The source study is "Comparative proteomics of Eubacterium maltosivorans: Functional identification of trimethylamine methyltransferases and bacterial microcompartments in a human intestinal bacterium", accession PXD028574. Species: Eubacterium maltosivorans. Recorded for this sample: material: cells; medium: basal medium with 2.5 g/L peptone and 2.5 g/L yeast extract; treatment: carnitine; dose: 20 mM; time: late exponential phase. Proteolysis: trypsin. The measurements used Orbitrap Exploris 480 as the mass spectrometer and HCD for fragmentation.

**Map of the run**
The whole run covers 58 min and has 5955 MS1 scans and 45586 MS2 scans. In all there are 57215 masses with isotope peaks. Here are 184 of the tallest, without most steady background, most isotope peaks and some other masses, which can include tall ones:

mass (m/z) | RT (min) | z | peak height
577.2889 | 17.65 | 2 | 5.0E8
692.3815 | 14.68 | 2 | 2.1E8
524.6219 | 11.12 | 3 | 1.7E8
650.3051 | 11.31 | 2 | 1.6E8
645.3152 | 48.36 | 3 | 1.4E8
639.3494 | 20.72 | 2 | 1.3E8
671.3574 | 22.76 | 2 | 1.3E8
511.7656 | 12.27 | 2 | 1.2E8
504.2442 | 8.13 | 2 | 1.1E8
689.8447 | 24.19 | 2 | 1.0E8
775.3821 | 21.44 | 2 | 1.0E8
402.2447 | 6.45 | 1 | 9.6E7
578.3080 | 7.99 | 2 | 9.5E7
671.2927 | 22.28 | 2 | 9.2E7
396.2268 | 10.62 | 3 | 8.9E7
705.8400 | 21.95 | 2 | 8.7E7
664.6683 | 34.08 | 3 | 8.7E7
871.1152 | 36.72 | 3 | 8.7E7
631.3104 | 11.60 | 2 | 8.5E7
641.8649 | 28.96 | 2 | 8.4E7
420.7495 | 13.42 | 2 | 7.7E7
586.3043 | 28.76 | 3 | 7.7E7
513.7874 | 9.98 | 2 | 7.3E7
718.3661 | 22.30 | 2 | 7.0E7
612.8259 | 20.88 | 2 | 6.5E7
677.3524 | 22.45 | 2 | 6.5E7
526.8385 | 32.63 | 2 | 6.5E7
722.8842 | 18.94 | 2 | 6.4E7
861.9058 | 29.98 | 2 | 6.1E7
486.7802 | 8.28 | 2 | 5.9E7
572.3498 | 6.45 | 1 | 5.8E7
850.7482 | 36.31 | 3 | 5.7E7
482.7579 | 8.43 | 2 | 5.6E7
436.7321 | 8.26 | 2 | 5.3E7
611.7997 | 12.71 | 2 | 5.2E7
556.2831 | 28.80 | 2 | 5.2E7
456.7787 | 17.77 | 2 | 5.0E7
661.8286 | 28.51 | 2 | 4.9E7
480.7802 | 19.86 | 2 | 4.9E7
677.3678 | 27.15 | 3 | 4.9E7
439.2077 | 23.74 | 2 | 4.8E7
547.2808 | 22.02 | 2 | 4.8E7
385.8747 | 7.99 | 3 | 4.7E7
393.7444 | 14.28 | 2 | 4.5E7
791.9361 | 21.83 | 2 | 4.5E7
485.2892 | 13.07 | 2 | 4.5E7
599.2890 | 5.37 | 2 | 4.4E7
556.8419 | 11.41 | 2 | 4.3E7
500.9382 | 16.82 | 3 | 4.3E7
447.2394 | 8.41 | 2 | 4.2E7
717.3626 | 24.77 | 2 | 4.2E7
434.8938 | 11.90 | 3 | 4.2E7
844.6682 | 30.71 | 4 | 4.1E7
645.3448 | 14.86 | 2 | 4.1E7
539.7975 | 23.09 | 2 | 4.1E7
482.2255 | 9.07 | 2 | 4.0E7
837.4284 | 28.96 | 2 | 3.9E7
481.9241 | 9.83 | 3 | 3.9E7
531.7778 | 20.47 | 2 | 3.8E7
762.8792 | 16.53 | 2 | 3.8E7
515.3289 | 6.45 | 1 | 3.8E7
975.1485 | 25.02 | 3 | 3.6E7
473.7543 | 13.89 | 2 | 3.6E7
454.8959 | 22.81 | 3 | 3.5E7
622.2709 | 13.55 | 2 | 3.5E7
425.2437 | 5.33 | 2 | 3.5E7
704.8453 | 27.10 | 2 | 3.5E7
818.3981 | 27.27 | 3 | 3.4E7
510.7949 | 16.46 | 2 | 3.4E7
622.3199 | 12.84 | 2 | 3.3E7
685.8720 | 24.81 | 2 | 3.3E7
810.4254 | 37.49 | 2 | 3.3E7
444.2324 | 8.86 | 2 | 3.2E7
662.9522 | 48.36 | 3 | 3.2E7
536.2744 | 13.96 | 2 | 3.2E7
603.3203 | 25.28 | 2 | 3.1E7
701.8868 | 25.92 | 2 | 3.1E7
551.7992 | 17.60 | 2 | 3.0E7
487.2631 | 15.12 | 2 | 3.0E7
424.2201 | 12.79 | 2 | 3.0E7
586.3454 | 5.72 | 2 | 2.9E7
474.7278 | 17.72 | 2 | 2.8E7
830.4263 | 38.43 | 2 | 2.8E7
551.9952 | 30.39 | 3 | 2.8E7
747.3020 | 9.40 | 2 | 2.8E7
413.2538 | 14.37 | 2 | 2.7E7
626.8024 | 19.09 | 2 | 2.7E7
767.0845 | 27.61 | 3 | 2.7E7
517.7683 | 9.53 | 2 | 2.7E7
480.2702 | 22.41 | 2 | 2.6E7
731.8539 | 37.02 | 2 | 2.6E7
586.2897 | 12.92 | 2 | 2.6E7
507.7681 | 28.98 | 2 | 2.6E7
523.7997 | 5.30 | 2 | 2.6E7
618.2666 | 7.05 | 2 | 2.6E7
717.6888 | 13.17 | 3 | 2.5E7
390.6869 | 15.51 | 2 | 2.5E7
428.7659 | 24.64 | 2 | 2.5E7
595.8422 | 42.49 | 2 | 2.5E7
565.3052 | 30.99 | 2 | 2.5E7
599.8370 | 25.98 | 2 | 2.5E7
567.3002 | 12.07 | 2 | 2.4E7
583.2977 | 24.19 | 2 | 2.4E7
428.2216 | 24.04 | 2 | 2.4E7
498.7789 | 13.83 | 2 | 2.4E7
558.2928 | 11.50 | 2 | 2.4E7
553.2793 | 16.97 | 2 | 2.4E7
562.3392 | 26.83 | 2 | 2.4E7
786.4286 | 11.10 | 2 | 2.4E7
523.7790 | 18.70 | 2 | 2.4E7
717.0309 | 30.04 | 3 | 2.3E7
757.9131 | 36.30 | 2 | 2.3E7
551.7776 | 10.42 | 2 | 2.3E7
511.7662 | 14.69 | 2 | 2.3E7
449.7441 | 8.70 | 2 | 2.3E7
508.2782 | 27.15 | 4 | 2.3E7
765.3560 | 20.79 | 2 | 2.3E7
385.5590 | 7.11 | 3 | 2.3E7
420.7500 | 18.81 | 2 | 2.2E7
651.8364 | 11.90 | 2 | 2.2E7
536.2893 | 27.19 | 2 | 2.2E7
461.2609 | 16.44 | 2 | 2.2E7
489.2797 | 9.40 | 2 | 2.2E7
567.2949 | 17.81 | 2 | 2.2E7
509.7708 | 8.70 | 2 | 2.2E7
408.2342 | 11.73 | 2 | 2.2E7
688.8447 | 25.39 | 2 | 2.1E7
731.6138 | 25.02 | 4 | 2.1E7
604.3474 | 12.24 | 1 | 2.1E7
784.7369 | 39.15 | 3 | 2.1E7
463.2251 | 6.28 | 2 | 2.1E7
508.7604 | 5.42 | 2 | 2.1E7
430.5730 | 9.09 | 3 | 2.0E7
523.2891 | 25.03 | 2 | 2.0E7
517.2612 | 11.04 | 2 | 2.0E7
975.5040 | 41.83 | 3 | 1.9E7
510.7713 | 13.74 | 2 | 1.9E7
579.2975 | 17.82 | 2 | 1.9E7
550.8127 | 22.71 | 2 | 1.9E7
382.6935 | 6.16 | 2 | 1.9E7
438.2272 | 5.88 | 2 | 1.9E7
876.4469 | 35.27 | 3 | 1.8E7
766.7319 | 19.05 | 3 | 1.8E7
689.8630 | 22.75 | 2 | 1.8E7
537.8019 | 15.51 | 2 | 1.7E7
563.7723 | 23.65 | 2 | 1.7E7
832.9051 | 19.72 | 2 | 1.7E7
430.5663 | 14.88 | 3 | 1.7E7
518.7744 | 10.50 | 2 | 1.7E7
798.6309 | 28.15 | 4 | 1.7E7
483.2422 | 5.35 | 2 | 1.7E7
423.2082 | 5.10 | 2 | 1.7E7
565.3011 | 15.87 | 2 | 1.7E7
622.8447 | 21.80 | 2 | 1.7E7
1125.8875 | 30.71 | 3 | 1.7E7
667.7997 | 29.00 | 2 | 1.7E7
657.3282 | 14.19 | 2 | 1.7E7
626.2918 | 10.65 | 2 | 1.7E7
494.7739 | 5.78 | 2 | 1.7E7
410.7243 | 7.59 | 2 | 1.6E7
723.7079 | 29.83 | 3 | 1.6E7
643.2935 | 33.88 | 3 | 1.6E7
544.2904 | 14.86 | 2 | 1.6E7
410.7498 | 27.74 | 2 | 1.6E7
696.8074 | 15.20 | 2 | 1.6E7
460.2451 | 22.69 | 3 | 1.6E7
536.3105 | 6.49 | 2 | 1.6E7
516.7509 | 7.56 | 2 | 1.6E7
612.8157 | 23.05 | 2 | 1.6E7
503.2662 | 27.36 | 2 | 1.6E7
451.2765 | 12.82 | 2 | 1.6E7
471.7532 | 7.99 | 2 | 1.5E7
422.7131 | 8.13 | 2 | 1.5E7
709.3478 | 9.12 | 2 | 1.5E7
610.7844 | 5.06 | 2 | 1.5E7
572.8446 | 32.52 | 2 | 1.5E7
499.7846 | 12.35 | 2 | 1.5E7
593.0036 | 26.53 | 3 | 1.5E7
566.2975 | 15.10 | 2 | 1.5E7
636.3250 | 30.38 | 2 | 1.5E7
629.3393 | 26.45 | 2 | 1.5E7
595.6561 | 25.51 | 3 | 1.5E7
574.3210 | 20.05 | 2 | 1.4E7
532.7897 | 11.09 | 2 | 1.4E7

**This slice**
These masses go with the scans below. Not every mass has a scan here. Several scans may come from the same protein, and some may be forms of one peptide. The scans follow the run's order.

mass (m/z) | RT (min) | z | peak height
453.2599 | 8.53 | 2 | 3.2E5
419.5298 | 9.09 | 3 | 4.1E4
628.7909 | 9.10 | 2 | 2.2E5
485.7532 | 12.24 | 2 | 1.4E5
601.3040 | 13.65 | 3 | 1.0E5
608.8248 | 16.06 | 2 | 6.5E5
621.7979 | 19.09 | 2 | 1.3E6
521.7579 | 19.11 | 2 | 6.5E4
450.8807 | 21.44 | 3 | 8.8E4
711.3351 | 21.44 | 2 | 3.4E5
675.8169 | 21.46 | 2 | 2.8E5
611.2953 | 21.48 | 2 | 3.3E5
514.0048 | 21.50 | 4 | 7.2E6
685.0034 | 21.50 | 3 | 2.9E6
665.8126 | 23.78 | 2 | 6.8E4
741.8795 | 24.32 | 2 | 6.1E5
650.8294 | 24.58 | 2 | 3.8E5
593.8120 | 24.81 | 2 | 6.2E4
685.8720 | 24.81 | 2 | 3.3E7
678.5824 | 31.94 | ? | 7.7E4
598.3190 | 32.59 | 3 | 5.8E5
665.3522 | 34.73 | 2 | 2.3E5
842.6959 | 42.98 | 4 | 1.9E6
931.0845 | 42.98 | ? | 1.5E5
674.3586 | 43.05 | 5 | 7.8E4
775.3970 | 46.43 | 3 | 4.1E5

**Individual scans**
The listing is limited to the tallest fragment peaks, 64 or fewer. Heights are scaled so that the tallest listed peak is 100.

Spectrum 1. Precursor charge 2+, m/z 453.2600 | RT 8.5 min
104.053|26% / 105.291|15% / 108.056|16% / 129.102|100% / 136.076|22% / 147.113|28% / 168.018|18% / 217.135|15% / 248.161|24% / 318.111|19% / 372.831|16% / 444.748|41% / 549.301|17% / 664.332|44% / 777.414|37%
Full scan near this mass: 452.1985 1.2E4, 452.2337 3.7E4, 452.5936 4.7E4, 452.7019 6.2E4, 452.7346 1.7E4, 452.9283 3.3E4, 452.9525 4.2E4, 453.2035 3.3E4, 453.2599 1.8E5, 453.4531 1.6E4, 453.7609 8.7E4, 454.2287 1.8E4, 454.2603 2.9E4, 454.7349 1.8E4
Call: KLDMAVTK
Match probability: 99%
Close rivals: none found
From: Small ribosomal subunit protein bS20 (rpsT, A0A4P9CCE3)
Fragment annotation:
104.053|26% "imm M" / 105.291|15% "unassigned" / 108.056|16% "unassigned" / 129.102|100% "y1-H2O" / 136.076|22% "unassigned" / 147.113|28% "y1" / 168.018|18% "unassigned" / 217.135|15% "unassigned" / 248.161|24% "y2" / 318.111|19% "internal DMA" / 372.831|16% "unassigned" / 444.748|41% "precursor-NH3++" / 549.301|17% "y5" / 664.332|44% "y6" / 777.414|37% "y7"

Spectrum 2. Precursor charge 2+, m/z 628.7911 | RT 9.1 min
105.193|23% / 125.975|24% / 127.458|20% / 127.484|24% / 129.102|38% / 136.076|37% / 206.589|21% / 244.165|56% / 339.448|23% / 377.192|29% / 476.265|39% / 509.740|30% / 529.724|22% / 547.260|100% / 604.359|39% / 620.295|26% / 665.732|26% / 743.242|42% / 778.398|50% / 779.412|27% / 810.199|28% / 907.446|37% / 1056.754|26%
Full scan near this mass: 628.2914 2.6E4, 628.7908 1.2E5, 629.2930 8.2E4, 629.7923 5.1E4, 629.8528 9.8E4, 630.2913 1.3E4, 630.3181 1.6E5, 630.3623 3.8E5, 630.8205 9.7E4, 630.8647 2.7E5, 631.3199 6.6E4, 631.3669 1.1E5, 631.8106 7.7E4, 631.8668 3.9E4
Call: YGEEC[Propionamide]KVAMR
Match probability: 90%
Close rivals: none found
From: Ribosome-recycling factor (frr, A0A2A5TA57)
Fragment annotation:
105.193|23% "unassigned" / 125.975|24% "unassigned" / 127.458|20% "unassigned" / 127.484|24% "unassigned" / 129.102|38% "unassigned" / 136.076|37% "imm Y" / 206.589|21% "unassigned" / 244.165|56% "unassigned" / 339.448|23% "unassigned" / 377.192|29% "y3" / 476.265|39% "y4" / 509.740|30% "y8-H2O++" / 529.724|22% "unassigned" / 547.260|100% "y9++" / 604.359|39% "y5" / 620.295|26% "unassigned" / 665.732|26% "unassigned" / 743.242|42% "unassigned" / 778.398|50% "y6" / 779.412|27% "unassigned" / 810.199|28% "unassigned" / 907.446|37% "y7" / 1056.754|26% "unassigned"

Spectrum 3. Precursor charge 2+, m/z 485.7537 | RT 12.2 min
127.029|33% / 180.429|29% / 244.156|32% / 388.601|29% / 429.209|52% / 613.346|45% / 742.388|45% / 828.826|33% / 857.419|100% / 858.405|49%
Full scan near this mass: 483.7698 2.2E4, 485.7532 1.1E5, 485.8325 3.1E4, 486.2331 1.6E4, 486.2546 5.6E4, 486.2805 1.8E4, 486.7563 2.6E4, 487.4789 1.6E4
Call: IDEFKYR
Match probability: 99%
Close rivals: none found
From: Threonine--tRNA ligase (thrS, A0A4P9C758)
Fragment annotation:
127.029|33% "unassigned" / 180.429|29% "unassigned" / 244.156|32% "unassigned" / 388.601|29% "unassigned" / 429.209|52% "y6++" / 613.346|45% "y4" / 742.388|45% "y5" / 828.826|33% "unassigned" / 857.419|100% "y6" / 858.405|49% "unassigned"

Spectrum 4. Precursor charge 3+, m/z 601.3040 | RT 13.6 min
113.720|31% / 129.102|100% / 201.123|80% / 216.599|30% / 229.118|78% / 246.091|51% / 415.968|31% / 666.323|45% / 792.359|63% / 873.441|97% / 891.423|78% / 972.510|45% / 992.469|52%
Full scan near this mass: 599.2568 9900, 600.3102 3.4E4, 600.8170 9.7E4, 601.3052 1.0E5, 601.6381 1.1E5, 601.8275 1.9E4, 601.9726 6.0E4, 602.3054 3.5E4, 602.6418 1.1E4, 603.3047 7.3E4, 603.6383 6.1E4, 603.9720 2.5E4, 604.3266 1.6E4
Call: IKDNPEITVEDHYTK
Match probability: 90%
Close rivals: none found
From: M18 family aminopeptidase (CPZ25_019475, A0A4V1GMI5)
Fragment annotation:
113.720|31% "unassigned" / 129.102|100% "y1-H2O" / 201.123|80% "unassigned" / 216.599|30% "unassigned" / 229.118|78% "unassigned" / 246.091|51% "unassigned" / 415.968|31% "unassigned" / 666.323|45% "y11++" / 792.359|63% "y6" / 873.441|97% "unassigned" / 891.423|78% "y7" / 972.510|45% "unassigned" / 992.469|52% "y8"

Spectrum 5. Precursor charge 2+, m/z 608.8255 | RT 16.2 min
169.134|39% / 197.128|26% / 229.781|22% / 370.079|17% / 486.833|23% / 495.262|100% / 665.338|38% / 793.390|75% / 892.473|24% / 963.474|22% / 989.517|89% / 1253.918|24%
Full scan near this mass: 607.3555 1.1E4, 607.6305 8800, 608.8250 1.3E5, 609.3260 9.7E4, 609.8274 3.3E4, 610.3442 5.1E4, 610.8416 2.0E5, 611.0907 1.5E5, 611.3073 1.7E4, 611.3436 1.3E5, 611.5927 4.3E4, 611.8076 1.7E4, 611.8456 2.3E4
Call: AGVPVQNYVNR
Match probability: 90%
Close rivals: none found
From: M18 family aminopeptidase (CPZ25_019475, A0A4V1GMI5)
Fragment annotation:
169.134|39% "internal VP-CO" / 197.128|26% "internal VP" / 229.781|22% "unassigned" / 370.079|17% "unassigned" / 486.833|23% "unassigned" / 495.262|100% "y8++" / 665.338|38% "y5" / 793.390|75% "y6" / 892.473|24% "unassigned" / 963.474|22% "unassigned" / 989.517|89% "y8" / 1253.918|24% "unassigned"

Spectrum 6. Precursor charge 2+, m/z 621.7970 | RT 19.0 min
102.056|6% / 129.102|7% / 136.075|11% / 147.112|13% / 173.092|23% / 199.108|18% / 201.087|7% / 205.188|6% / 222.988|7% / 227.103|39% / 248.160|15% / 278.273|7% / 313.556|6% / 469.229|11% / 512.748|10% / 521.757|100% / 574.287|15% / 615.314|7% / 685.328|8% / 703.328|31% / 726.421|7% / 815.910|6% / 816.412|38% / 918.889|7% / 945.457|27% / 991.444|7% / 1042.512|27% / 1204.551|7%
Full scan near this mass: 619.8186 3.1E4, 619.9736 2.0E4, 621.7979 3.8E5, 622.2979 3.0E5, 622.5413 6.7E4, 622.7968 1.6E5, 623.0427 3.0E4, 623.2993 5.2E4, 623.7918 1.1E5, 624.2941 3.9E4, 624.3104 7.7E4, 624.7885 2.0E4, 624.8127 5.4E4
Call: EAPEIEYYTK
Match probability: 99%
Close rivals: none found
From: Threonine--tRNA ligase (thrS, A0A4P9C758)
Fragment annotation:
102.056|6% "a1" / 129.102|7% "y1-H2O" / 136.075|11% "imm Y" / 147.112|13% "y1" / 173.092|23% "a2" / 199.108|18% "internal PE-CO" / 201.087|7% "b2" / 205.188|6% "unassigned" / 222.988|7% "unassigned" / 227.103|39% "internal PE" / 248.160|15% "y2" / 278.273|7% "unassigned" / 313.556|6% "unassigned" / 469.229|11% "internal PEIE" / 512.748|10% "y8-H2O++" / 521.757|100% "y8++" / 574.287|15% "y4" / 615.314|7% "unassigned" / 685.328|8% "unassigned" / 703.328|31% "y5" / 726.421|7% "unassigned" / 815.910|6% "unassigned" / 816.412|38% "y6" / 918.889|7% "unassigned" / 945.457|27% "y7" / 991.444|7% "unassigned" / 1042.512|27% "y8" / 1204.551|7% "unassigned"

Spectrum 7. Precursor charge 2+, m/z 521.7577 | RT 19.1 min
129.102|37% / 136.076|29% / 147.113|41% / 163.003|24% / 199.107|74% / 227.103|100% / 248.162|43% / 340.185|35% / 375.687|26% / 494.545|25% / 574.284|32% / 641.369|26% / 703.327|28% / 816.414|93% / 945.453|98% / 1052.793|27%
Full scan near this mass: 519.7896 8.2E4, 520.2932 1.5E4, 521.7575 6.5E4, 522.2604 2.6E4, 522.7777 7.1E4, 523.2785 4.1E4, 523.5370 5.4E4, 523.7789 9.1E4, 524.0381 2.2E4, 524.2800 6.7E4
Against scan 6, this peptide measures about 200.08 Da lighter. The two peak together, so the shorter may have broken off the longer in the ion source. Shared peaks include that scan's y1, y2, y4, y5, y6 and y7.
Call: PEIEYYTK
Match probability: 99%
Close rivals: none found
From: Threonine--tRNA ligase (thrS, A0A4P9C758)
Fragment annotation:
129.102|37% "y1-H2O" / 136.076|29% "imm Y" / 147.113|41% "y1" / 163.003|24% "unassigned" / 199.107|74% "a2" / 227.103|100% "b2" / 248.162|43% "y2" / 340.185|35% "b3" / 375.687|26% "unassigned" / 494.545|25% "unassigned" / 574.284|32% "y4" / 641.369|26% "unassigned" / 703.327|28% "y5" / 816.414|93% "y6" / 945.453|98% "y7" / 1052.793|27% "unassigned"

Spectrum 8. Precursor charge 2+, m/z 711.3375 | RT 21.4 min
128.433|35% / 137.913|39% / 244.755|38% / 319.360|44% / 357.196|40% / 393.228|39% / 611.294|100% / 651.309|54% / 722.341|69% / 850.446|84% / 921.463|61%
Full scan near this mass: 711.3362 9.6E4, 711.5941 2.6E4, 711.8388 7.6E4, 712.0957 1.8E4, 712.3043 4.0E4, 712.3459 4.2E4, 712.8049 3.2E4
Call: AEGDQAKAEEAFR
Match probability: 99%
Close rivals: none found
From: Small ribosomal subunit protein bS20 (rpsT, A0A4P9CCE3)
Fragment annotation:
128.433|35% "unassigned" / 137.913|39% "unassigned" / 244.755|38% "unassigned" / 319.360|44% "unassigned" / 357.196|40% "unassigned" / 393.228|39% "y3" / 611.294|100% "y11++" / 651.309|54% "y5" / 722.341|69% "y6" / 850.446|84% "y7" / 921.463|61% "y8"

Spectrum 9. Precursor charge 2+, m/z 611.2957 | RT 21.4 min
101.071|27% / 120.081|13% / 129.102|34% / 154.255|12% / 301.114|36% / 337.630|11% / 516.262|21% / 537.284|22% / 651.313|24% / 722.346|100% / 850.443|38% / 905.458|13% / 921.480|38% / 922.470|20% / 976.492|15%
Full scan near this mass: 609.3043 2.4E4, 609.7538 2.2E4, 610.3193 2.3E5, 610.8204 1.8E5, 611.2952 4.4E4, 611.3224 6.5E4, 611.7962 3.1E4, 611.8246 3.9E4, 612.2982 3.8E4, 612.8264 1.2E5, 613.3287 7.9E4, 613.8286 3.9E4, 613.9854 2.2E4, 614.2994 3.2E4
Against scan 8, this peptide measures about 200.08 Da lighter. Shared peaks include that scan's y5, y6, y7 and y8.
Call: GDQAKAEEAFR
Match probability: 90%
Close rivals: none found
From: Small ribosomal subunit protein bS20 (rpsT, A0A4P9CCE3)
Fragment annotation:
101.071|27% "imm Q" / 120.081|13% "imm F" / 129.102|34% "unassigned" / 154.255|12% "unassigned" / 301.114|36% "b3" / 337.630|11% "unassigned" / 516.262|21% "y9-H2O++" / 537.284|22% "unassigned" / 651.313|24% "y5" / 722.346|100% "y6" / 850.443|38% "y7" / 905.458|13% "unassigned" / 921.480|38% "y8" / 922.470|20% "unassigned" / 976.492|15% "unassigned"

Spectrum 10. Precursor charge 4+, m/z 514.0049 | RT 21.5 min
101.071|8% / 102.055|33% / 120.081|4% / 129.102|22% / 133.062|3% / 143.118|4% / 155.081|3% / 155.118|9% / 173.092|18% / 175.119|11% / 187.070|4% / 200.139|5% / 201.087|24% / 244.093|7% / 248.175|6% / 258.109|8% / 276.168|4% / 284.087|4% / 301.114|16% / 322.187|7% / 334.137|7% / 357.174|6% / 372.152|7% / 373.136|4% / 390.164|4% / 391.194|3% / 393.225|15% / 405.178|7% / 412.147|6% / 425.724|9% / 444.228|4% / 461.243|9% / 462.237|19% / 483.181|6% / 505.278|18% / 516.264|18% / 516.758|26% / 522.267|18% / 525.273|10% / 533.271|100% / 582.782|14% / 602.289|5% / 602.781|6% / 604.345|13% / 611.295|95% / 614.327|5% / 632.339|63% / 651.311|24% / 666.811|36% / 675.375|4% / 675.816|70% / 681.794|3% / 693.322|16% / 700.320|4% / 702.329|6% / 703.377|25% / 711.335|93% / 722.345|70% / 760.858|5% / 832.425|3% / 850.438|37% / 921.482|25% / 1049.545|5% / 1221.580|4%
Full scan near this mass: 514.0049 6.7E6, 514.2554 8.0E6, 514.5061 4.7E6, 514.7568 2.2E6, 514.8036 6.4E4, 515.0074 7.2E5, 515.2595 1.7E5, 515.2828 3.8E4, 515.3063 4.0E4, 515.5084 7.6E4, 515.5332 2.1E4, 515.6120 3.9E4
Relative to scan 8, this peptide measures about 631.33 Da heavier. The peaks in common include scan 8's y3, y5, y6, y7, y8 and y11++.
Call: KFDAAVAEGDQAKAEEAFR
Match probability: 99%
Close rivals: none found
From: Small ribosomal subunit protein bS20 (rpsT, A0A4P9CCE3)
Fragment annotation:
101.071|8% "imm Q" / 102.055|33% "imm E" / 120.081|4% "imm F" / 129.102|22% "unassigned" / 133.062|3% "unassigned" / 143.118|4% "unassigned" / 155.081|3% "unassigned" / 155.118|9% "unassigned" / 173.092|18% "internal AE-CO" / 175.119|11% "y1" / 187.070|4% "internal DA" / 200.139|5% "internal AK" / 201.087|24% "internal AE" / 244.093|7% "internal DQ" / 248.175|6% "a2" / 258.109|8% "internal DAA" / 276.168|4% "b2" / 284.087|4% "unassigned" / 301.114|16% "internal GDQ" / 322.187|7% "y2" / 334.137|7% "internal FDA" / 357.174|6% "internal DAAV" / 372.152|7% "internal GDQA" / 373.136|4% "internal AEGD" / 390.164|4% "unassigned" / 391.194|3% "b3" / 393.225|15% "y3" / 405.178|7% "internal FDAA" / 412.147|6% "unassigned" / 425.724|9% "y7++" / 444.228|4% "b4-H2O" / 461.243|9% "y8++" / 462.237|19% "b4" / 483.181|6% "unassigned" / 505.278|18% "a5" / 516.264|18% "y9-H2O++" / 516.758|26% "y9-NH3++" / 522.267|18% "y4" / 525.273|10% "y9++" / 533.271|100% "b5" / 582.782|14% "y10++" / 602.289|5% "b12++" / 602.781|6% "y11-NH3++" / 604.345|13% "a6" / 611.295|95% "y11++" / 614.327|5% "b6-H2O" / 632.339|63% "b6" / 651.311|24% "y5" / 666.811|36% "y12-H2O++" / 675.375|4% "unassigned" / 675.816|70% "y12++" / 681.794|3% "unassigned" / 693.322|16% "unassigned" / 700.320|4% "unassigned" / 702.329|6% "y13-H2O++" / 703.377|25% "b7" / 711.335|93% "y13++" / 722.345|70% "y6" / 760.858|5% "unassigned" / 832.425|3% "b8" / 850.438|37% "y7" / 921.482|25% "y8" / 1049.545|5% "y9" / 1221.580|4% "y11"

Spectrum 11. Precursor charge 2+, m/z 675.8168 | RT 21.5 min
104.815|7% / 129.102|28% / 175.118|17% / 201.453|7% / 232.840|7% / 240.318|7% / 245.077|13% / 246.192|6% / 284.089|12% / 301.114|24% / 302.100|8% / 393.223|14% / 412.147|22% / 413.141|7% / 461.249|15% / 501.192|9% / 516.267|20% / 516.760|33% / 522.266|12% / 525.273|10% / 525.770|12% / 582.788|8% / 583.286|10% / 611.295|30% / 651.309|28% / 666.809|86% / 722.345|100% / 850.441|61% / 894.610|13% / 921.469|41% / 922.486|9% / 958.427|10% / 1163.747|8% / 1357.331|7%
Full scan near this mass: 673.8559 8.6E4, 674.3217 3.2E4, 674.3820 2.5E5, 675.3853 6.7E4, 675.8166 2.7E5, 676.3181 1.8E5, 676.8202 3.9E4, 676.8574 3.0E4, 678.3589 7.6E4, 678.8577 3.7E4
Compared with scan 8, the neutral mass is about 71.04 Da lighter. The two peak together, so the shorter may have broken off the longer in the ion source. Recurring here: that scan's y3, y5, y6, y7, y8 and y11++.
Call: EGDQAKAEEAFR
Match probability: 99%
Close rivals: none found
From: Small ribosomal subunit protein bS20 (rpsT, A0A4P9CCE3)
Fragment annotation:
104.815|7% "unassigned" / 129.102|28% "unassigned" / 175.118|17% "y1" / 201.453|7% "unassigned" / 232.840|7% "unassigned" / 240.318|7% "unassigned" / 245.077|13% "unassigned" / 246.192|6% "unassigned" / 284.089|12% "b3-H2O" / 301.114|24% "internal GDQ" / 302.100|8% "b3" / 393.223|14% "y3" / 412.147|22% "b4-H2O" / 413.141|7% "unassigned" / 461.249|15% "unassigned" / 501.192|9% "b5" / 516.267|20% "y9-H2O++" / 516.760|33% "y9-NH3++" / 522.266|12% "y4" / 525.273|10% "y9++" / 525.770|12% "y9++ 13C" / 582.788|8% "y10++" / 583.286|10% "y10++ 13C" / 611.295|30% "y11++" / 651.309|28% "y5" / 666.809|86% "precursor-H2O++" / 722.345|100% "y6" / 850.441|61% "y7" / 894.610|13% "unassigned" / 921.469|41% "y8" / 922.486|9% "unassigned" / 958.427|10% "unassigned" / 1163.747|8% "unassigned" / 1357.331|7% "unassigned"

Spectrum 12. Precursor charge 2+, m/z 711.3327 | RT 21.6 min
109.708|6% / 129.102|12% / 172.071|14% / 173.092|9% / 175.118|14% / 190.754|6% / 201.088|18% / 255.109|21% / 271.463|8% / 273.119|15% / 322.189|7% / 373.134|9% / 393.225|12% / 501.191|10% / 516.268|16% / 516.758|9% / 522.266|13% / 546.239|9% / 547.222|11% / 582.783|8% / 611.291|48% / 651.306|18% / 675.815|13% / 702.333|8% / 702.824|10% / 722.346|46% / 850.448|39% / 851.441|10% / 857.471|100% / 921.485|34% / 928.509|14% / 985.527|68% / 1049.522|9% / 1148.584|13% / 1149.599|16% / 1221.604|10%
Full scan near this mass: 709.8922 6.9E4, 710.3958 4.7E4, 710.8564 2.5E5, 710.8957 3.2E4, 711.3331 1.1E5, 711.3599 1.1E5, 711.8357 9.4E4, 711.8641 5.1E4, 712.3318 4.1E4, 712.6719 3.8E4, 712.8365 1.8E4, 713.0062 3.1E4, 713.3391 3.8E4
Same precursor as scan 8 and at about the same time. The peaks in common include scan 8's y3, y5, y6, y7 and y11++.
Call: AEGDQAKAEEAFR
Match probability: 99%
Close rivals: none found
From: Small ribosomal subunit protein bS20 (rpsT, A0A4P9CCE3)
Fragment annotation:
109.708|6% "unassigned" / 129.102|12% "unassigned" / 172.071|14% "unassigned" / 173.092|9% "a2" / 175.118|14% "y1" / 190.754|6% "unassigned" / 201.088|18% "b2" / 255.109|21% "unassigned" / 271.463|8% "unassigned" / 273.119|15% "unassigned" / 322.189|7% "y2" / 373.134|9% "b4" / 393.225|12% "y3" / 501.191|10% "b5" / 516.268|16% "y9-H2O++" / 516.758|9% "y9-NH3++" / 522.266|13% "y4" / 546.239|9% "unassigned" / 547.222|11% "unassigned" / 582.783|8% "y10++" / 611.291|48% "y11++" / 651.306|18% "y5" / 675.815|13% "y12++" / 702.333|8% "precursor-H2O++" / 702.824|10% "precursor-NH3++" / 722.346|46% "y6" / 850.448|39% "y7" / 851.441|10% "unassigned" / 857.471|100% "unassigned" / 921.485|34% "y8" / 928.509|14% "unassigned" / 985.527|68% "unassigned" / 1049.522|9% "y9" / 1148.584|13% "unassigned" / 1149.599|16% "unassigned" / 1221.604|10% "y11"

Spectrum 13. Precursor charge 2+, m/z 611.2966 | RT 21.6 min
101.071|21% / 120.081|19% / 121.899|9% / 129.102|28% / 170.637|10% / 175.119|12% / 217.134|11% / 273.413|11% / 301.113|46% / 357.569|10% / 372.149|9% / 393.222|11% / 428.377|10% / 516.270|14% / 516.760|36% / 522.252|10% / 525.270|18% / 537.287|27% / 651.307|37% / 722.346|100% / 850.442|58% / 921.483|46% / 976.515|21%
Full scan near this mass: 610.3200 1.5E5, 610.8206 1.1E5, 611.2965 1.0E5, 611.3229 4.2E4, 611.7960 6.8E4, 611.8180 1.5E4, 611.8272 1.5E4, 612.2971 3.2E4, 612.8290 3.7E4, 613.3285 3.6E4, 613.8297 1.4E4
Same precursor as scan 9 and at about the same time. The peaks in common include that scan's b3, y5, y6, y7 and y8.
Call: GDQAKAEEAFR
Match probability: 99%
Close rivals: none found
From: Small ribosomal subunit protein bS20 (rpsT, A0A4P9CCE3)
Fragment annotation:
101.071|21% "imm Q" / 120.081|19% "imm F" / 121.899|9% "unassigned" / 129.102|28% "unassigned" / 170.637|10% "unassigned" / 175.119|12% "y1" / 217.134|11% "unassigned" / 273.413|11% "unassigned" / 301.113|46% "b3" / 357.569|10% "unassigned" / 372.149|9% "b4" / 393.222|11% "y3" / 428.377|10% "unassigned" / 516.270|14% "y9-H2O++" / 516.760|36% "y9-NH3++" / 522.252|10% "unassigned" / 525.270|18% "y9++" / 537.287|27% "unassigned" / 651.307|37% "y5" / 722.346|100% "y6" / 850.442|58% "y7" / 921.483|46% "y8" / 976.515|21% "unassigned"

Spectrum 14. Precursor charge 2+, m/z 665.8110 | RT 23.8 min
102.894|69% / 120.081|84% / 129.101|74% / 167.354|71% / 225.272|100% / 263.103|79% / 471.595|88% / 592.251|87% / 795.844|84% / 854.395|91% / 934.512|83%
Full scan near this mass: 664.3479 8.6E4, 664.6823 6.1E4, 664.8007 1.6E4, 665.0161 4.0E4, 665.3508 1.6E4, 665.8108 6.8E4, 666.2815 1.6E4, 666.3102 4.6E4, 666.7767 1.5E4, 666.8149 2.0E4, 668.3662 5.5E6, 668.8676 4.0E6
Call: FDLTYVGSDGEK
Match probability: 90%
Close rivals: none found
From: Threonine--tRNA ligase (thrS, A0A4P9C758)
Fragment annotation:
102.894|69% "unassigned" / 120.081|84% "imm F" / 129.101|74% "y1-H2O" / 167.354|71% "unassigned" / 225.272|100% "unassigned" / 263.103|79% "b2" / 471.595|88% "unassigned" / 592.251|87% "y6" / 795.844|84% "unassigned" / 854.395|91% "y8" / 934.512|83% "unassigned"

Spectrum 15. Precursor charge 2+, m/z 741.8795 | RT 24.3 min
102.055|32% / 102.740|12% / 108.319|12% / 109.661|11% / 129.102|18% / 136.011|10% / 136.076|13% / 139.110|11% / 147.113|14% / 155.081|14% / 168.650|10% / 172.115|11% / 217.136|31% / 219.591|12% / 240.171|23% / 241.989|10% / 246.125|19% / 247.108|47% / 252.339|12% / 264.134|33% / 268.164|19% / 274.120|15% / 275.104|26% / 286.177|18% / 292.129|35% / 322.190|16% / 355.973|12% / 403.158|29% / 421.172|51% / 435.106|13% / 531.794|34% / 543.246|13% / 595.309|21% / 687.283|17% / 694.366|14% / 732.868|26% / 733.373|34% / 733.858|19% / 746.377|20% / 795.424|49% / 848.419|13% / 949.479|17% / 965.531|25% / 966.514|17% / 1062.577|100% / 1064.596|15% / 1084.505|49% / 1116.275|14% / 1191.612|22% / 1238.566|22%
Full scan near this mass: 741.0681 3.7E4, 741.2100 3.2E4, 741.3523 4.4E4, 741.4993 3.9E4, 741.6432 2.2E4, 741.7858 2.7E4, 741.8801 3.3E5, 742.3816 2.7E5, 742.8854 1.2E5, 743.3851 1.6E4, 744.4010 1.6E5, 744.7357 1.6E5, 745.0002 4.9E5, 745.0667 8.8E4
Call: QYEPGITVYDVAK
Match probability: 99%
Close rivals: none found
From: Threonine--tRNA ligase (thrS, A0A4P9C758)
Fragment annotation:
102.055|32% "imm E" / 102.740|12% "unassigned" / 108.319|12% "unassigned" / 109.661|11% "unassigned" / 129.102|18% "y1-H2O" / 136.011|10% "unassigned" / 136.076|13% "imm Y" / 139.110|11% "unassigned" / 147.113|14% "y1" / 155.081|14% "internal PG" / 168.650|10% "unassigned" / 172.115|11% "unassigned" / 217.136|31% "unassigned" / 219.591|12% "unassigned" / 240.171|23% "unassigned" / 241.989|10% "unassigned" / 246.125|19% "unassigned" / 247.108|47% "unassigned" / 252.339|12% "unassigned" / 264.134|33% "a2" / 268.164|19% "internal PGI" / 274.120|15% "b2-H2O" / 275.104|26% "b2-NH3" / 286.177|18% "unassigned" / 292.129|35% "b2" / 322.190|16% "unassigned" / 355.973|12% "unassigned" / 403.158|29% "b3-H2O" / 421.172|51% "b3" / 435.106|13% "unassigned" / 531.794|34% "y10++" / 543.246|13% "unassigned" / 595.309|21% "y5" / 687.283|17% "unassigned" / 694.366|14% "unassigned" / 732.868|26% "precursor-H2O++" / 733.373|34% "precursor-H2O++ 13C" / 733.858|19% "unassigned" / 746.377|20% "unassigned" / 795.424|49% "y7" / 848.419|13% "unassigned" / 949.479|17% "unassigned" / 965.531|25% "y9" / 966.514|17% "unassigned" / 1062.577|100% "y10" / 1064.596|15% "unassigned" / 1084.505|49% "unassigned" / 1116.275|14% "unassigned" / 1191.612|22% "y11" / 1238.566|22% "unassigned"

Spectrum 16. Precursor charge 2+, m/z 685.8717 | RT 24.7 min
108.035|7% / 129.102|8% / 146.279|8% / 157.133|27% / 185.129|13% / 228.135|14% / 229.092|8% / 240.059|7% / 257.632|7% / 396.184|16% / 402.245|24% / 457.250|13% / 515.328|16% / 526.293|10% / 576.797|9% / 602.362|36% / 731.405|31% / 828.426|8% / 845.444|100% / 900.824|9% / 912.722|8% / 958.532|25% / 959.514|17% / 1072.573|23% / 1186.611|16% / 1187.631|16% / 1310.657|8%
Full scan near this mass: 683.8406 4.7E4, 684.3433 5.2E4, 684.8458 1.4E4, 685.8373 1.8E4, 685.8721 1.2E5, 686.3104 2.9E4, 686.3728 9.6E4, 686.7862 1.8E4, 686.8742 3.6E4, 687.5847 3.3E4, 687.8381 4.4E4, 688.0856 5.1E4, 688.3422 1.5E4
Call: ALNNLNESLGGLR
Match probability: 99%
Close rivals: none found
From: Ribosome-recycling factor (frr, A0A2A5TA57)
Fragment annotation:
108.035|7% "unassigned" / 129.102|8% "unassigned" / 146.279|8% "unassigned" / 157.133|27% "a2" / 185.129|13% "b2" / 228.135|14% "internal LN" / 229.092|8% "internal NN" / 240.059|7% "unassigned" / 257.632|7% "unassigned" / 396.184|16% "b4-NH3" / 402.245|24% "y4" / 457.250|13% "unassigned" / 515.328|16% "y5" / 526.293|10% "b5" / 576.797|9% "unassigned" / 602.362|36% "y6" / 731.405|31% "y7" / 828.426|8% "y8-NH3" / 845.444|100% "y8" / 900.824|9% "unassigned" / 912.722|8% "unassigned" / 958.532|25% "y9" / 959.514|17% "unassigned" / 1072.573|23% "y10" / 1186.611|16% "y11" / 1187.631|16% "unassigned" / 1310.657|8% "unassigned"

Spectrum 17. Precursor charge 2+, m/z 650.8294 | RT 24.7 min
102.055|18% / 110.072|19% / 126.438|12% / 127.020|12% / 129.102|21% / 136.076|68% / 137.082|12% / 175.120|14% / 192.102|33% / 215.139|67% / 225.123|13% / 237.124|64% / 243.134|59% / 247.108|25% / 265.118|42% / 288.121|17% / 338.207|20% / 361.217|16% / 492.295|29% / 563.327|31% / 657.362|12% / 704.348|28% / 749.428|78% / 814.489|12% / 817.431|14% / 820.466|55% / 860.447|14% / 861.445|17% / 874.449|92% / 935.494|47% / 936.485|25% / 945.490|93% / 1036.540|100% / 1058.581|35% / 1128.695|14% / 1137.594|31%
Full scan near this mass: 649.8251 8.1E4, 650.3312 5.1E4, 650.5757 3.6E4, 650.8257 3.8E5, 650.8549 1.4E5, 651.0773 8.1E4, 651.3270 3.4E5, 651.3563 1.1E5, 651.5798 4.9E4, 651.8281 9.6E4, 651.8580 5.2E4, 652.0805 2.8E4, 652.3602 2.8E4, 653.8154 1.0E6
Call: YTTDAVSAGIFR
Match probability: 99%
Close rivals: none found
From: M18 family aminopeptidase (CPZ25_019475, A0A4V1GMI5)
Fragment annotation:
102.055|18% "unassigned" / 110.072|19% "unassigned" / 126.438|12% "unassigned" / 127.020|12% "unassigned" / 129.102|21% "unassigned" / 136.076|68% "imm Y" / 137.082|12% "unassigned" / 175.120|14% "y1" / 192.102|33% "unassigned" / 215.139|67% "unassigned" / 225.123|13% "unassigned" / 237.124|64% "a2" / 243.134|59% "unassigned" / 247.108|25% "b2-H2O" / 265.118|42% "b2" / 288.121|17% "internal TDA" / 338.207|20% "unassigned" / 361.217|16% "unassigned" / 492.295|29% "y4" / 563.327|31% "y5" / 657.362|12% "unassigned" / 704.348|28% "unassigned" / 749.428|78% "y7" / 814.489|12% "unassigned" / 817.431|14% "unassigned" / 820.466|55% "y8" / 860.447|14% "unassigned" / 861.445|17% "unassigned" / 874.449|92% "unassigned" / 935.494|47% "y9" / 936.485|25% "unassigned" / 945.490|93% "unassigned" / 1036.540|100% "y10" / 1058.581|35% "unassigned" / 1128.695|14% "unassigned" / 1137.594|31% "y11"
Likely also present: EIIAGIEEEGLK (2+, m/z 650.85): b2 243.13, y6 704.35, y7 817.43, y8 874.45, y9 945.49

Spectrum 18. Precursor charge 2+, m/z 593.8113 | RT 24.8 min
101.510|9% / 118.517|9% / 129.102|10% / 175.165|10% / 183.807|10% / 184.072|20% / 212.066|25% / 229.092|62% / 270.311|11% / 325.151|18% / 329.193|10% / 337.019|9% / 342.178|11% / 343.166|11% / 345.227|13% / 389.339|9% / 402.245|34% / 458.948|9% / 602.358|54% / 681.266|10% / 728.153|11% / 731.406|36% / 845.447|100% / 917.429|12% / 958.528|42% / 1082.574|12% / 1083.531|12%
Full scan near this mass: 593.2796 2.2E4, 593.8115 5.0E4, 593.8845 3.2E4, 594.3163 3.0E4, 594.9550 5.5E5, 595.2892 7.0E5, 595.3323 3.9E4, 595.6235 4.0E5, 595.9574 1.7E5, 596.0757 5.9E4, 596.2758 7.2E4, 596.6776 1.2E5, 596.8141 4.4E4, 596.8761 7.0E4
Compared with scan 16, the neutral mass is about 184.12 Da lighter. The two peak together, so the shorter may have broken off the longer in the ion source. Recurring here: that scan's y4, y6, y7, y8 and y9. Moved by the same mass: scan 16's b5 to 342.18 (b3 here).
Call: NNLNESLGGLR
Match probability: 99%
Close rivals: none found
From: Ribosome-recycling factor (frr, A0A2A5TA57)
Fragment annotation:
101.510|9% "unassigned" / 118.517|9% "unassigned" / 129.102|10% "unassigned" / 175.165|10% "unassigned" / 183.807|10% "unassigned" / 184.072|20% "unassigned" / 212.066|25% "b2-NH3" / 229.092|62% "b2" / 270.311|11% "unassigned" / 325.151|18% "b3-NH3" / 329.193|10% "unassigned" / 337.019|9% "unassigned" / 342.178|11% "b3" / 343.166|11% "unassigned" / 345.227|13% "y3" / 389.339|9% "unassigned" / 402.245|34% "y4" / 458.948|9% "unassigned" / 602.358|54% "y6" / 681.266|10% "unassigned" / 728.153|11% "unassigned" / 731.406|36% "y7" / 845.447|100% "y8" / 917.429|12% "unassigned" / 958.528|42% "y9" / 1082.574|12% "unassigned" / 1083.531|12% "unassigned"

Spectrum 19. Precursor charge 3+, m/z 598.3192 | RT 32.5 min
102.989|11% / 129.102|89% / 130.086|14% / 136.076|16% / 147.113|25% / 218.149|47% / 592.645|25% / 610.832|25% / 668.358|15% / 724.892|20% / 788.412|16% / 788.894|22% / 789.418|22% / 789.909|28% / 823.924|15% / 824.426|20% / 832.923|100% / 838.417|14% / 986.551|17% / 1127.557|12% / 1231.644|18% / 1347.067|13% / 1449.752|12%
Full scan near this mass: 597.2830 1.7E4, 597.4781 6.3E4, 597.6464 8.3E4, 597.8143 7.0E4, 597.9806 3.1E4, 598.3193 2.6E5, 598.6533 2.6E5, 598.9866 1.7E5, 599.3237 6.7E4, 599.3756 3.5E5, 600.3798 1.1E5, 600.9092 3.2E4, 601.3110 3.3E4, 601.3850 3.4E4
Call: KSELDAYLQRLEEAK
Match probability: 99%
Close rivals: none found
From: Threonine--tRNA ligase (thrS, A0A4P9C758)
Fragment annotation:
102.989|11% "unassigned" / 129.102|89% "y1-H2O" / 130.086|14% "y1-NH3" / 136.076|16% "imm Y" / 147.113|25% "y1" / 218.149|47% "y2" / 592.645|25% "precursor-NH3+++" / 610.832|25% "y10++" / 668.358|15% "y11++" / 724.892|20% "y12++" / 788.412|16% "b13++" / 788.894|22% "unassigned" / 789.418|22% "y13++" / 789.909|28% "unassigned" / 823.924|15% "b14++" / 824.426|20% "y14-NH3++" / 832.923|100% "y14++" / 838.417|14% "unassigned" / 986.551|17% "y8" / 1127.557|12% "unassigned" / 1231.644|18% "unassigned" / 1347.067|13% "unassigned" / 1449.752|12% "unassigned"

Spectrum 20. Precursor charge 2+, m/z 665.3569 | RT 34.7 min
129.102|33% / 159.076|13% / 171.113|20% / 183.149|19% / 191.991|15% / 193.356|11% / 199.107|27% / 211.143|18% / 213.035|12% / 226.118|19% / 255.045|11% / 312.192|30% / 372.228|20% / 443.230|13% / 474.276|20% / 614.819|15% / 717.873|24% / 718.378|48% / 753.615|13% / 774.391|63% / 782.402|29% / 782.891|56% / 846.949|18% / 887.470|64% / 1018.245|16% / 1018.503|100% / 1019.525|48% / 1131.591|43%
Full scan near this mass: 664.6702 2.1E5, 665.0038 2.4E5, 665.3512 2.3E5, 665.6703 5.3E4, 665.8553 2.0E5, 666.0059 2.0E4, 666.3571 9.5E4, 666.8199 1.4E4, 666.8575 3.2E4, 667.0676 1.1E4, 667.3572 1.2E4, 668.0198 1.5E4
Call: TPIMLNADLWR
Match probability: 90%
Close rivals: none found
From: Threonine--tRNA ligase (thrS, A0A4P9C758)
Fragment annotation:
129.102|33% "unassigned" / 159.076|13% "unassigned" / 171.113|20% "a2" / 183.149|19% "internal PI-CO" / 191.991|15% "unassigned" / 193.356|11% "unassigned" / 199.107|27% "b2" / 211.143|18% "internal PI" / 213.035|12% "unassigned" / 226.118|19% "unassigned" / 255.045|11% "unassigned" / 312.192|30% "b3" / 372.228|20% "unassigned" / 443.230|13% "b4" / 474.276|20% "y3" / 614.819|15% "y10++" / 717.873|24% "unassigned" / 718.378|48% "unassigned" / 753.615|13% "unassigned" / 774.391|63% "y6" / 782.402|29% "unassigned" / 782.891|56% "unassigned" / 846.949|18% "unassigned" / 887.470|64% "y7" / 1018.245|16% "unassigned" / 1018.503|100% "y8" / 1019.525|48% "unassigned" / 1131.591|43% "y9"

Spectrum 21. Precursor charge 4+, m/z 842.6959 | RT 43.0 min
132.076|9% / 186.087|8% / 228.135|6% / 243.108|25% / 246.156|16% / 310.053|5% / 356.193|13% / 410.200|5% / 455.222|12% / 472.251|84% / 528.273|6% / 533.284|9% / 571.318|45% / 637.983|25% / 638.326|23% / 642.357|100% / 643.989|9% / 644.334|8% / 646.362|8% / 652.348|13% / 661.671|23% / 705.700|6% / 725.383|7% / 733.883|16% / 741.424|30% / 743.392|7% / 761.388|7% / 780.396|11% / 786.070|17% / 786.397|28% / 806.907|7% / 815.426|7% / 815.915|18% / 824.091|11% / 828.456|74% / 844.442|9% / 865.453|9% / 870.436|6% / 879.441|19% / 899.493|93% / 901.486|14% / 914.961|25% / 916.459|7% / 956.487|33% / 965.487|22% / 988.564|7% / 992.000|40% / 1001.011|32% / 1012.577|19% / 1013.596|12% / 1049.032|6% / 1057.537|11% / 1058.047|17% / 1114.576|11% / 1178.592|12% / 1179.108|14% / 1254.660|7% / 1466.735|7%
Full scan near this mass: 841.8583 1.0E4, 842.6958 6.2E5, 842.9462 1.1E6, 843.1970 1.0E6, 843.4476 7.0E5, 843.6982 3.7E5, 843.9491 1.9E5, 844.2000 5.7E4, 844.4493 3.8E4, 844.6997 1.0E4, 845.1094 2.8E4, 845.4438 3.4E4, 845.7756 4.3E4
Call: ANPHILDKVTVDYYGAATAINQLASVAVPEAR
Match probability: 99%
Close rivals: none found
From: Ribosome-recycling factor (frr, A0A2A5TA57)
Fragment annotation:
132.076|9% "unassigned" / 186.087|8% "b2" / 228.135|6% "internal IN" / 243.108|25% "internal NQ" / 246.156|16% "y2" / 310.053|5% "unassigned" / 356.193|13% "internal INQ" / 410.200|5% "unassigned" / 455.222|12% "y4-NH3" / 472.251|84% "y4" / 528.273|6% "unassigned" / 533.284|9% "b5" / 571.318|45% "y5" / 637.983|25% "unassigned" / 638.326|23% "unassigned" / 642.357|100% "y6" / 643.989|9% "b18+++" / 644.334|8% "unassigned" / 646.362|8% "b6" / 652.348|13% "b12++" / 661.671|23% "unassigned" / 705.700|6% "unassigned" / 725.383|7% "b13-NH3++" / 733.883|16% "b13++" / 741.424|30% "y7" / 743.392|7% "b21+++" / 761.388|7% "b7" / 780.396|11% "unassigned" / 786.070|17% "b22+++" / 786.397|28% "unassigned" / 806.907|7% "b14-NH3++" / 815.426|7% "b14++" / 815.915|18% "unassigned" / 824.091|11% "unassigned" / 828.456|74% "y8" / 844.442|9% "unassigned" / 865.453|9% "unassigned" / 870.436|6% "b16-H2O++" / 879.441|19% "b16++" / 899.493|93% "y9" / 901.486|14% "unassigned" / 914.961|25% "b17++" / 916.459|7% "unassigned" / 956.487|33% "b18-H2O++" / 965.487|22% "b18++" / 988.564|7% "b9" / 992.000|40% "b19-H2O++" / 1001.011|32% "b19++" / 1012.577|19% "y10" / 1013.596|12% "unassigned" / 1049.032|6% "b20-NH3++" / 1057.537|11% "b20++" / 1058.047|17% "b20++ 13C" / 1114.576|11% "b21++" / 1178.592|12% "b22++" / 1179.108|14% "unassigned" / 1254.660|7% "y12" / 1466.735|7% "b13"

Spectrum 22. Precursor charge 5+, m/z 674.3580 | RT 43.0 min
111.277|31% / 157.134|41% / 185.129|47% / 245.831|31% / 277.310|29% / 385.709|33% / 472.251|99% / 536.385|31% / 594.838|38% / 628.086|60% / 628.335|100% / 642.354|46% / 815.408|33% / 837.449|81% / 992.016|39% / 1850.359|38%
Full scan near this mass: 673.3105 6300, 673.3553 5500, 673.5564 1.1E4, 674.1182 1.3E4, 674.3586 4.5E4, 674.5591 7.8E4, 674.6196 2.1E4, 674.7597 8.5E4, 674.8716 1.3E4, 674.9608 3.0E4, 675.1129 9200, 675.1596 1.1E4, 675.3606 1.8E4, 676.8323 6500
Same neutral mass as scan 21, in a different charge state and at about the same time. Shared peaks include scan 21's b14++, y4 and y6.
Call: ANPHILDKVTVDYYGAATAINQLASVAVPEAR
Match probability: 60%
Close rivals: none found
From: Ribosome-recycling factor (frr, A0A2A5TA57), if the peptide is right
Fragment annotation:
111.277|31% "unassigned" / 157.134|41% "unassigned" / 185.129|47% "unassigned" / 245.831|31% "unassigned" / 277.310|29% "unassigned" / 385.709|33% "unassigned" / 472.251|99% "y4" / 536.385|31% "unassigned" / 594.838|38% "b11++" / 628.086|60% "unassigned" / 628.335|100% "unassigned" / 642.354|46% "y6" / 815.408|33% "b14++" / 837.449|81% "unassigned" / 992.016|39% "b19-H2O++" / 1850.359|38% "unassigned"

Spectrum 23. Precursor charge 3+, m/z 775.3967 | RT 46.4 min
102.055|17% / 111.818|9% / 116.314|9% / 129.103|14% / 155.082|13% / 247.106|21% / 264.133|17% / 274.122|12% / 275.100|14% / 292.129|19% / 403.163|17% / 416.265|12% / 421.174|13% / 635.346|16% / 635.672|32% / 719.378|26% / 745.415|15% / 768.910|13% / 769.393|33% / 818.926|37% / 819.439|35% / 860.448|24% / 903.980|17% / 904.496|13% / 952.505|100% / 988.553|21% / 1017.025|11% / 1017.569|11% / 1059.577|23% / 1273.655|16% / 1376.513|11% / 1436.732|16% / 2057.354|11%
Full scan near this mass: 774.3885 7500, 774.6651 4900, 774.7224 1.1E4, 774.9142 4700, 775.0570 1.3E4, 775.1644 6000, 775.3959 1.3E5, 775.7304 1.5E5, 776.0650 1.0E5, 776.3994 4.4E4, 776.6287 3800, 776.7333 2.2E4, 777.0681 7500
Against scan 15, the neutral mass is about 841.42 Da heavier. The peaks in common include that scan's b2 and b3. Shifted by that mass, divided by the ion's charge: that scan's y1 to 988.55 (y9 here), y5 to 1436.73 (y13 here), y10++ to 952.51 (y18++ here).
Call: QYEPGITVYDVAKDISEGLAR
Match probability: 99%
Close rivals: none found
From: Threonine--tRNA ligase (thrS, A0A4P9C758)
Fragment annotation:
102.055|17% "imm E" / 111.818|9% "unassigned" / 116.314|9% "unassigned" / 129.103|14% "unassigned" / 155.082|13% "internal PG" / 247.106|21% "unassigned" / 264.133|17% "a2" / 274.122|12% "b2-H2O" / 275.100|14% "b2-NH3" / 292.129|19% "b2" / 403.163|17% "b3-H2O" / 416.265|12% "y4" / 421.174|13% "b3" / 635.346|16% "unassigned" / 635.672|32% "unassigned" / 719.378|26% "unassigned" / 745.415|15% "y7" / 768.910|13% "unassigned" / 769.393|33% "precursor-H2O+++" / 818.926|37% "y15++" / 819.439|35% "unassigned" / 860.448|24% "y8" / 903.980|17% "y17++" / 904.496|13% "unassigned" / 952.505|100% "y18++" / 988.553|21% "y9" / 1017.025|11% "y19++" / 1017.569|11% "unassigned" / 1059.577|23% "y10" / 1273.655|16% "y12" / 1376.513|11% "unassigned" / 1436.732|16% "y13" / 2057.354|11% "unassigned"

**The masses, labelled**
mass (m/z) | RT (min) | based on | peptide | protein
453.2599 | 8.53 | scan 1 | KLDMAVTK | rpsT
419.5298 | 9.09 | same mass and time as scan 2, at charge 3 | YGEEC[Propionamide]KVAMR | frr
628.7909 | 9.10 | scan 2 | YGEEC[Propionamide]KVAMR | frr
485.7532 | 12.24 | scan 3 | IDEFKYR | thrS
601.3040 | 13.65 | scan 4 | IKDNPEITVEDHYTK | M18 family aminopeptidase (A0A4V1GMI5)
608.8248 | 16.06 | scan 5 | AGVPVQNYVNR | M18 family aminopeptidase (A0A4V1GMI5)
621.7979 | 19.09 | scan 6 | EAPEIEYYTK | thrS
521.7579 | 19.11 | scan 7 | PEIEYYTK | thrS
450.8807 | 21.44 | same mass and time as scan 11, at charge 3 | EGDQAKAEEAFR | rpsT
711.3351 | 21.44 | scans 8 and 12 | AEGDQAKAEEAFR | rpsT
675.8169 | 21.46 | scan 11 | EGDQAKAEEAFR | rpsT
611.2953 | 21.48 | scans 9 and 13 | GDQAKAEEAFR | rpsT
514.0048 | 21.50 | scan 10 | KFDAAVAEGDQAKAEEAFR | rpsT
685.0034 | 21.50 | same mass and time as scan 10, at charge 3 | KFDAAVAEGDQAKAEEAFR | rpsT
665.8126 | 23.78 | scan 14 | FDLTYVGSDGEK | thrS
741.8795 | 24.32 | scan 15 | QYEPGITVYDVAK | thrS
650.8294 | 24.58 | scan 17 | YTTDAVSAGIFR | M18 family aminopeptidase (A0A4V1GMI5)
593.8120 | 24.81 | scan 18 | NNLNESLGGLR | frr
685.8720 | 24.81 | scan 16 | ALNNLNESLGGLR | frr
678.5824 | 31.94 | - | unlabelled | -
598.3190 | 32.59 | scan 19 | KSELDAYLQRLEEAK | thrS
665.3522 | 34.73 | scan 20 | TPIMLNADLWR | thrS
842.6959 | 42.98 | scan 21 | ANPHILDKVTVDYYGAATAINQLASVAVPEAR | frr
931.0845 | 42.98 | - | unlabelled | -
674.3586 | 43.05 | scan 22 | ANPHILDKVTVDYYGAATAINQLASVAVPEAR (uncertain) | frr, if the peptide is right
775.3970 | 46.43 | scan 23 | QYEPGITVYDVAKDISEGLAR | thrS

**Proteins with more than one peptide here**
- Scans 1, 8, 9, 10, 11, 12 and 13: 5 peptides of Small ribosomal subunit protein bS20 (rpsT, A0A4P9CCE3). These scans cover residues 34-52 and 57-64 of its 88 residues.
- Scans 2, 16, 18 and 21: 4 peptides of Ribosome-recycling factor (frr, A0A2A5TA57). These scans cover residues 16-28, 32-63 and 120-129 of its 185 residues. Scan 22 may belong here too.
- Scans 3, 6, 7, 14, 15, 19, 20 and 23: 8 peptides of Threonine--tRNA ligase (thrS, A0A4P9C758). These scans cover residues 12-32, 129-138, 224-238, 293-303, 490-501 and 618-624 of its 637 residues.
- Scans 4, 5 and 17: 3 peptides of M18 family aminopeptidase (CPZ25_019475, A0A4V1GMI5). These scans cover residues 88-102, 340-351 and 357-367 of its 436 residues.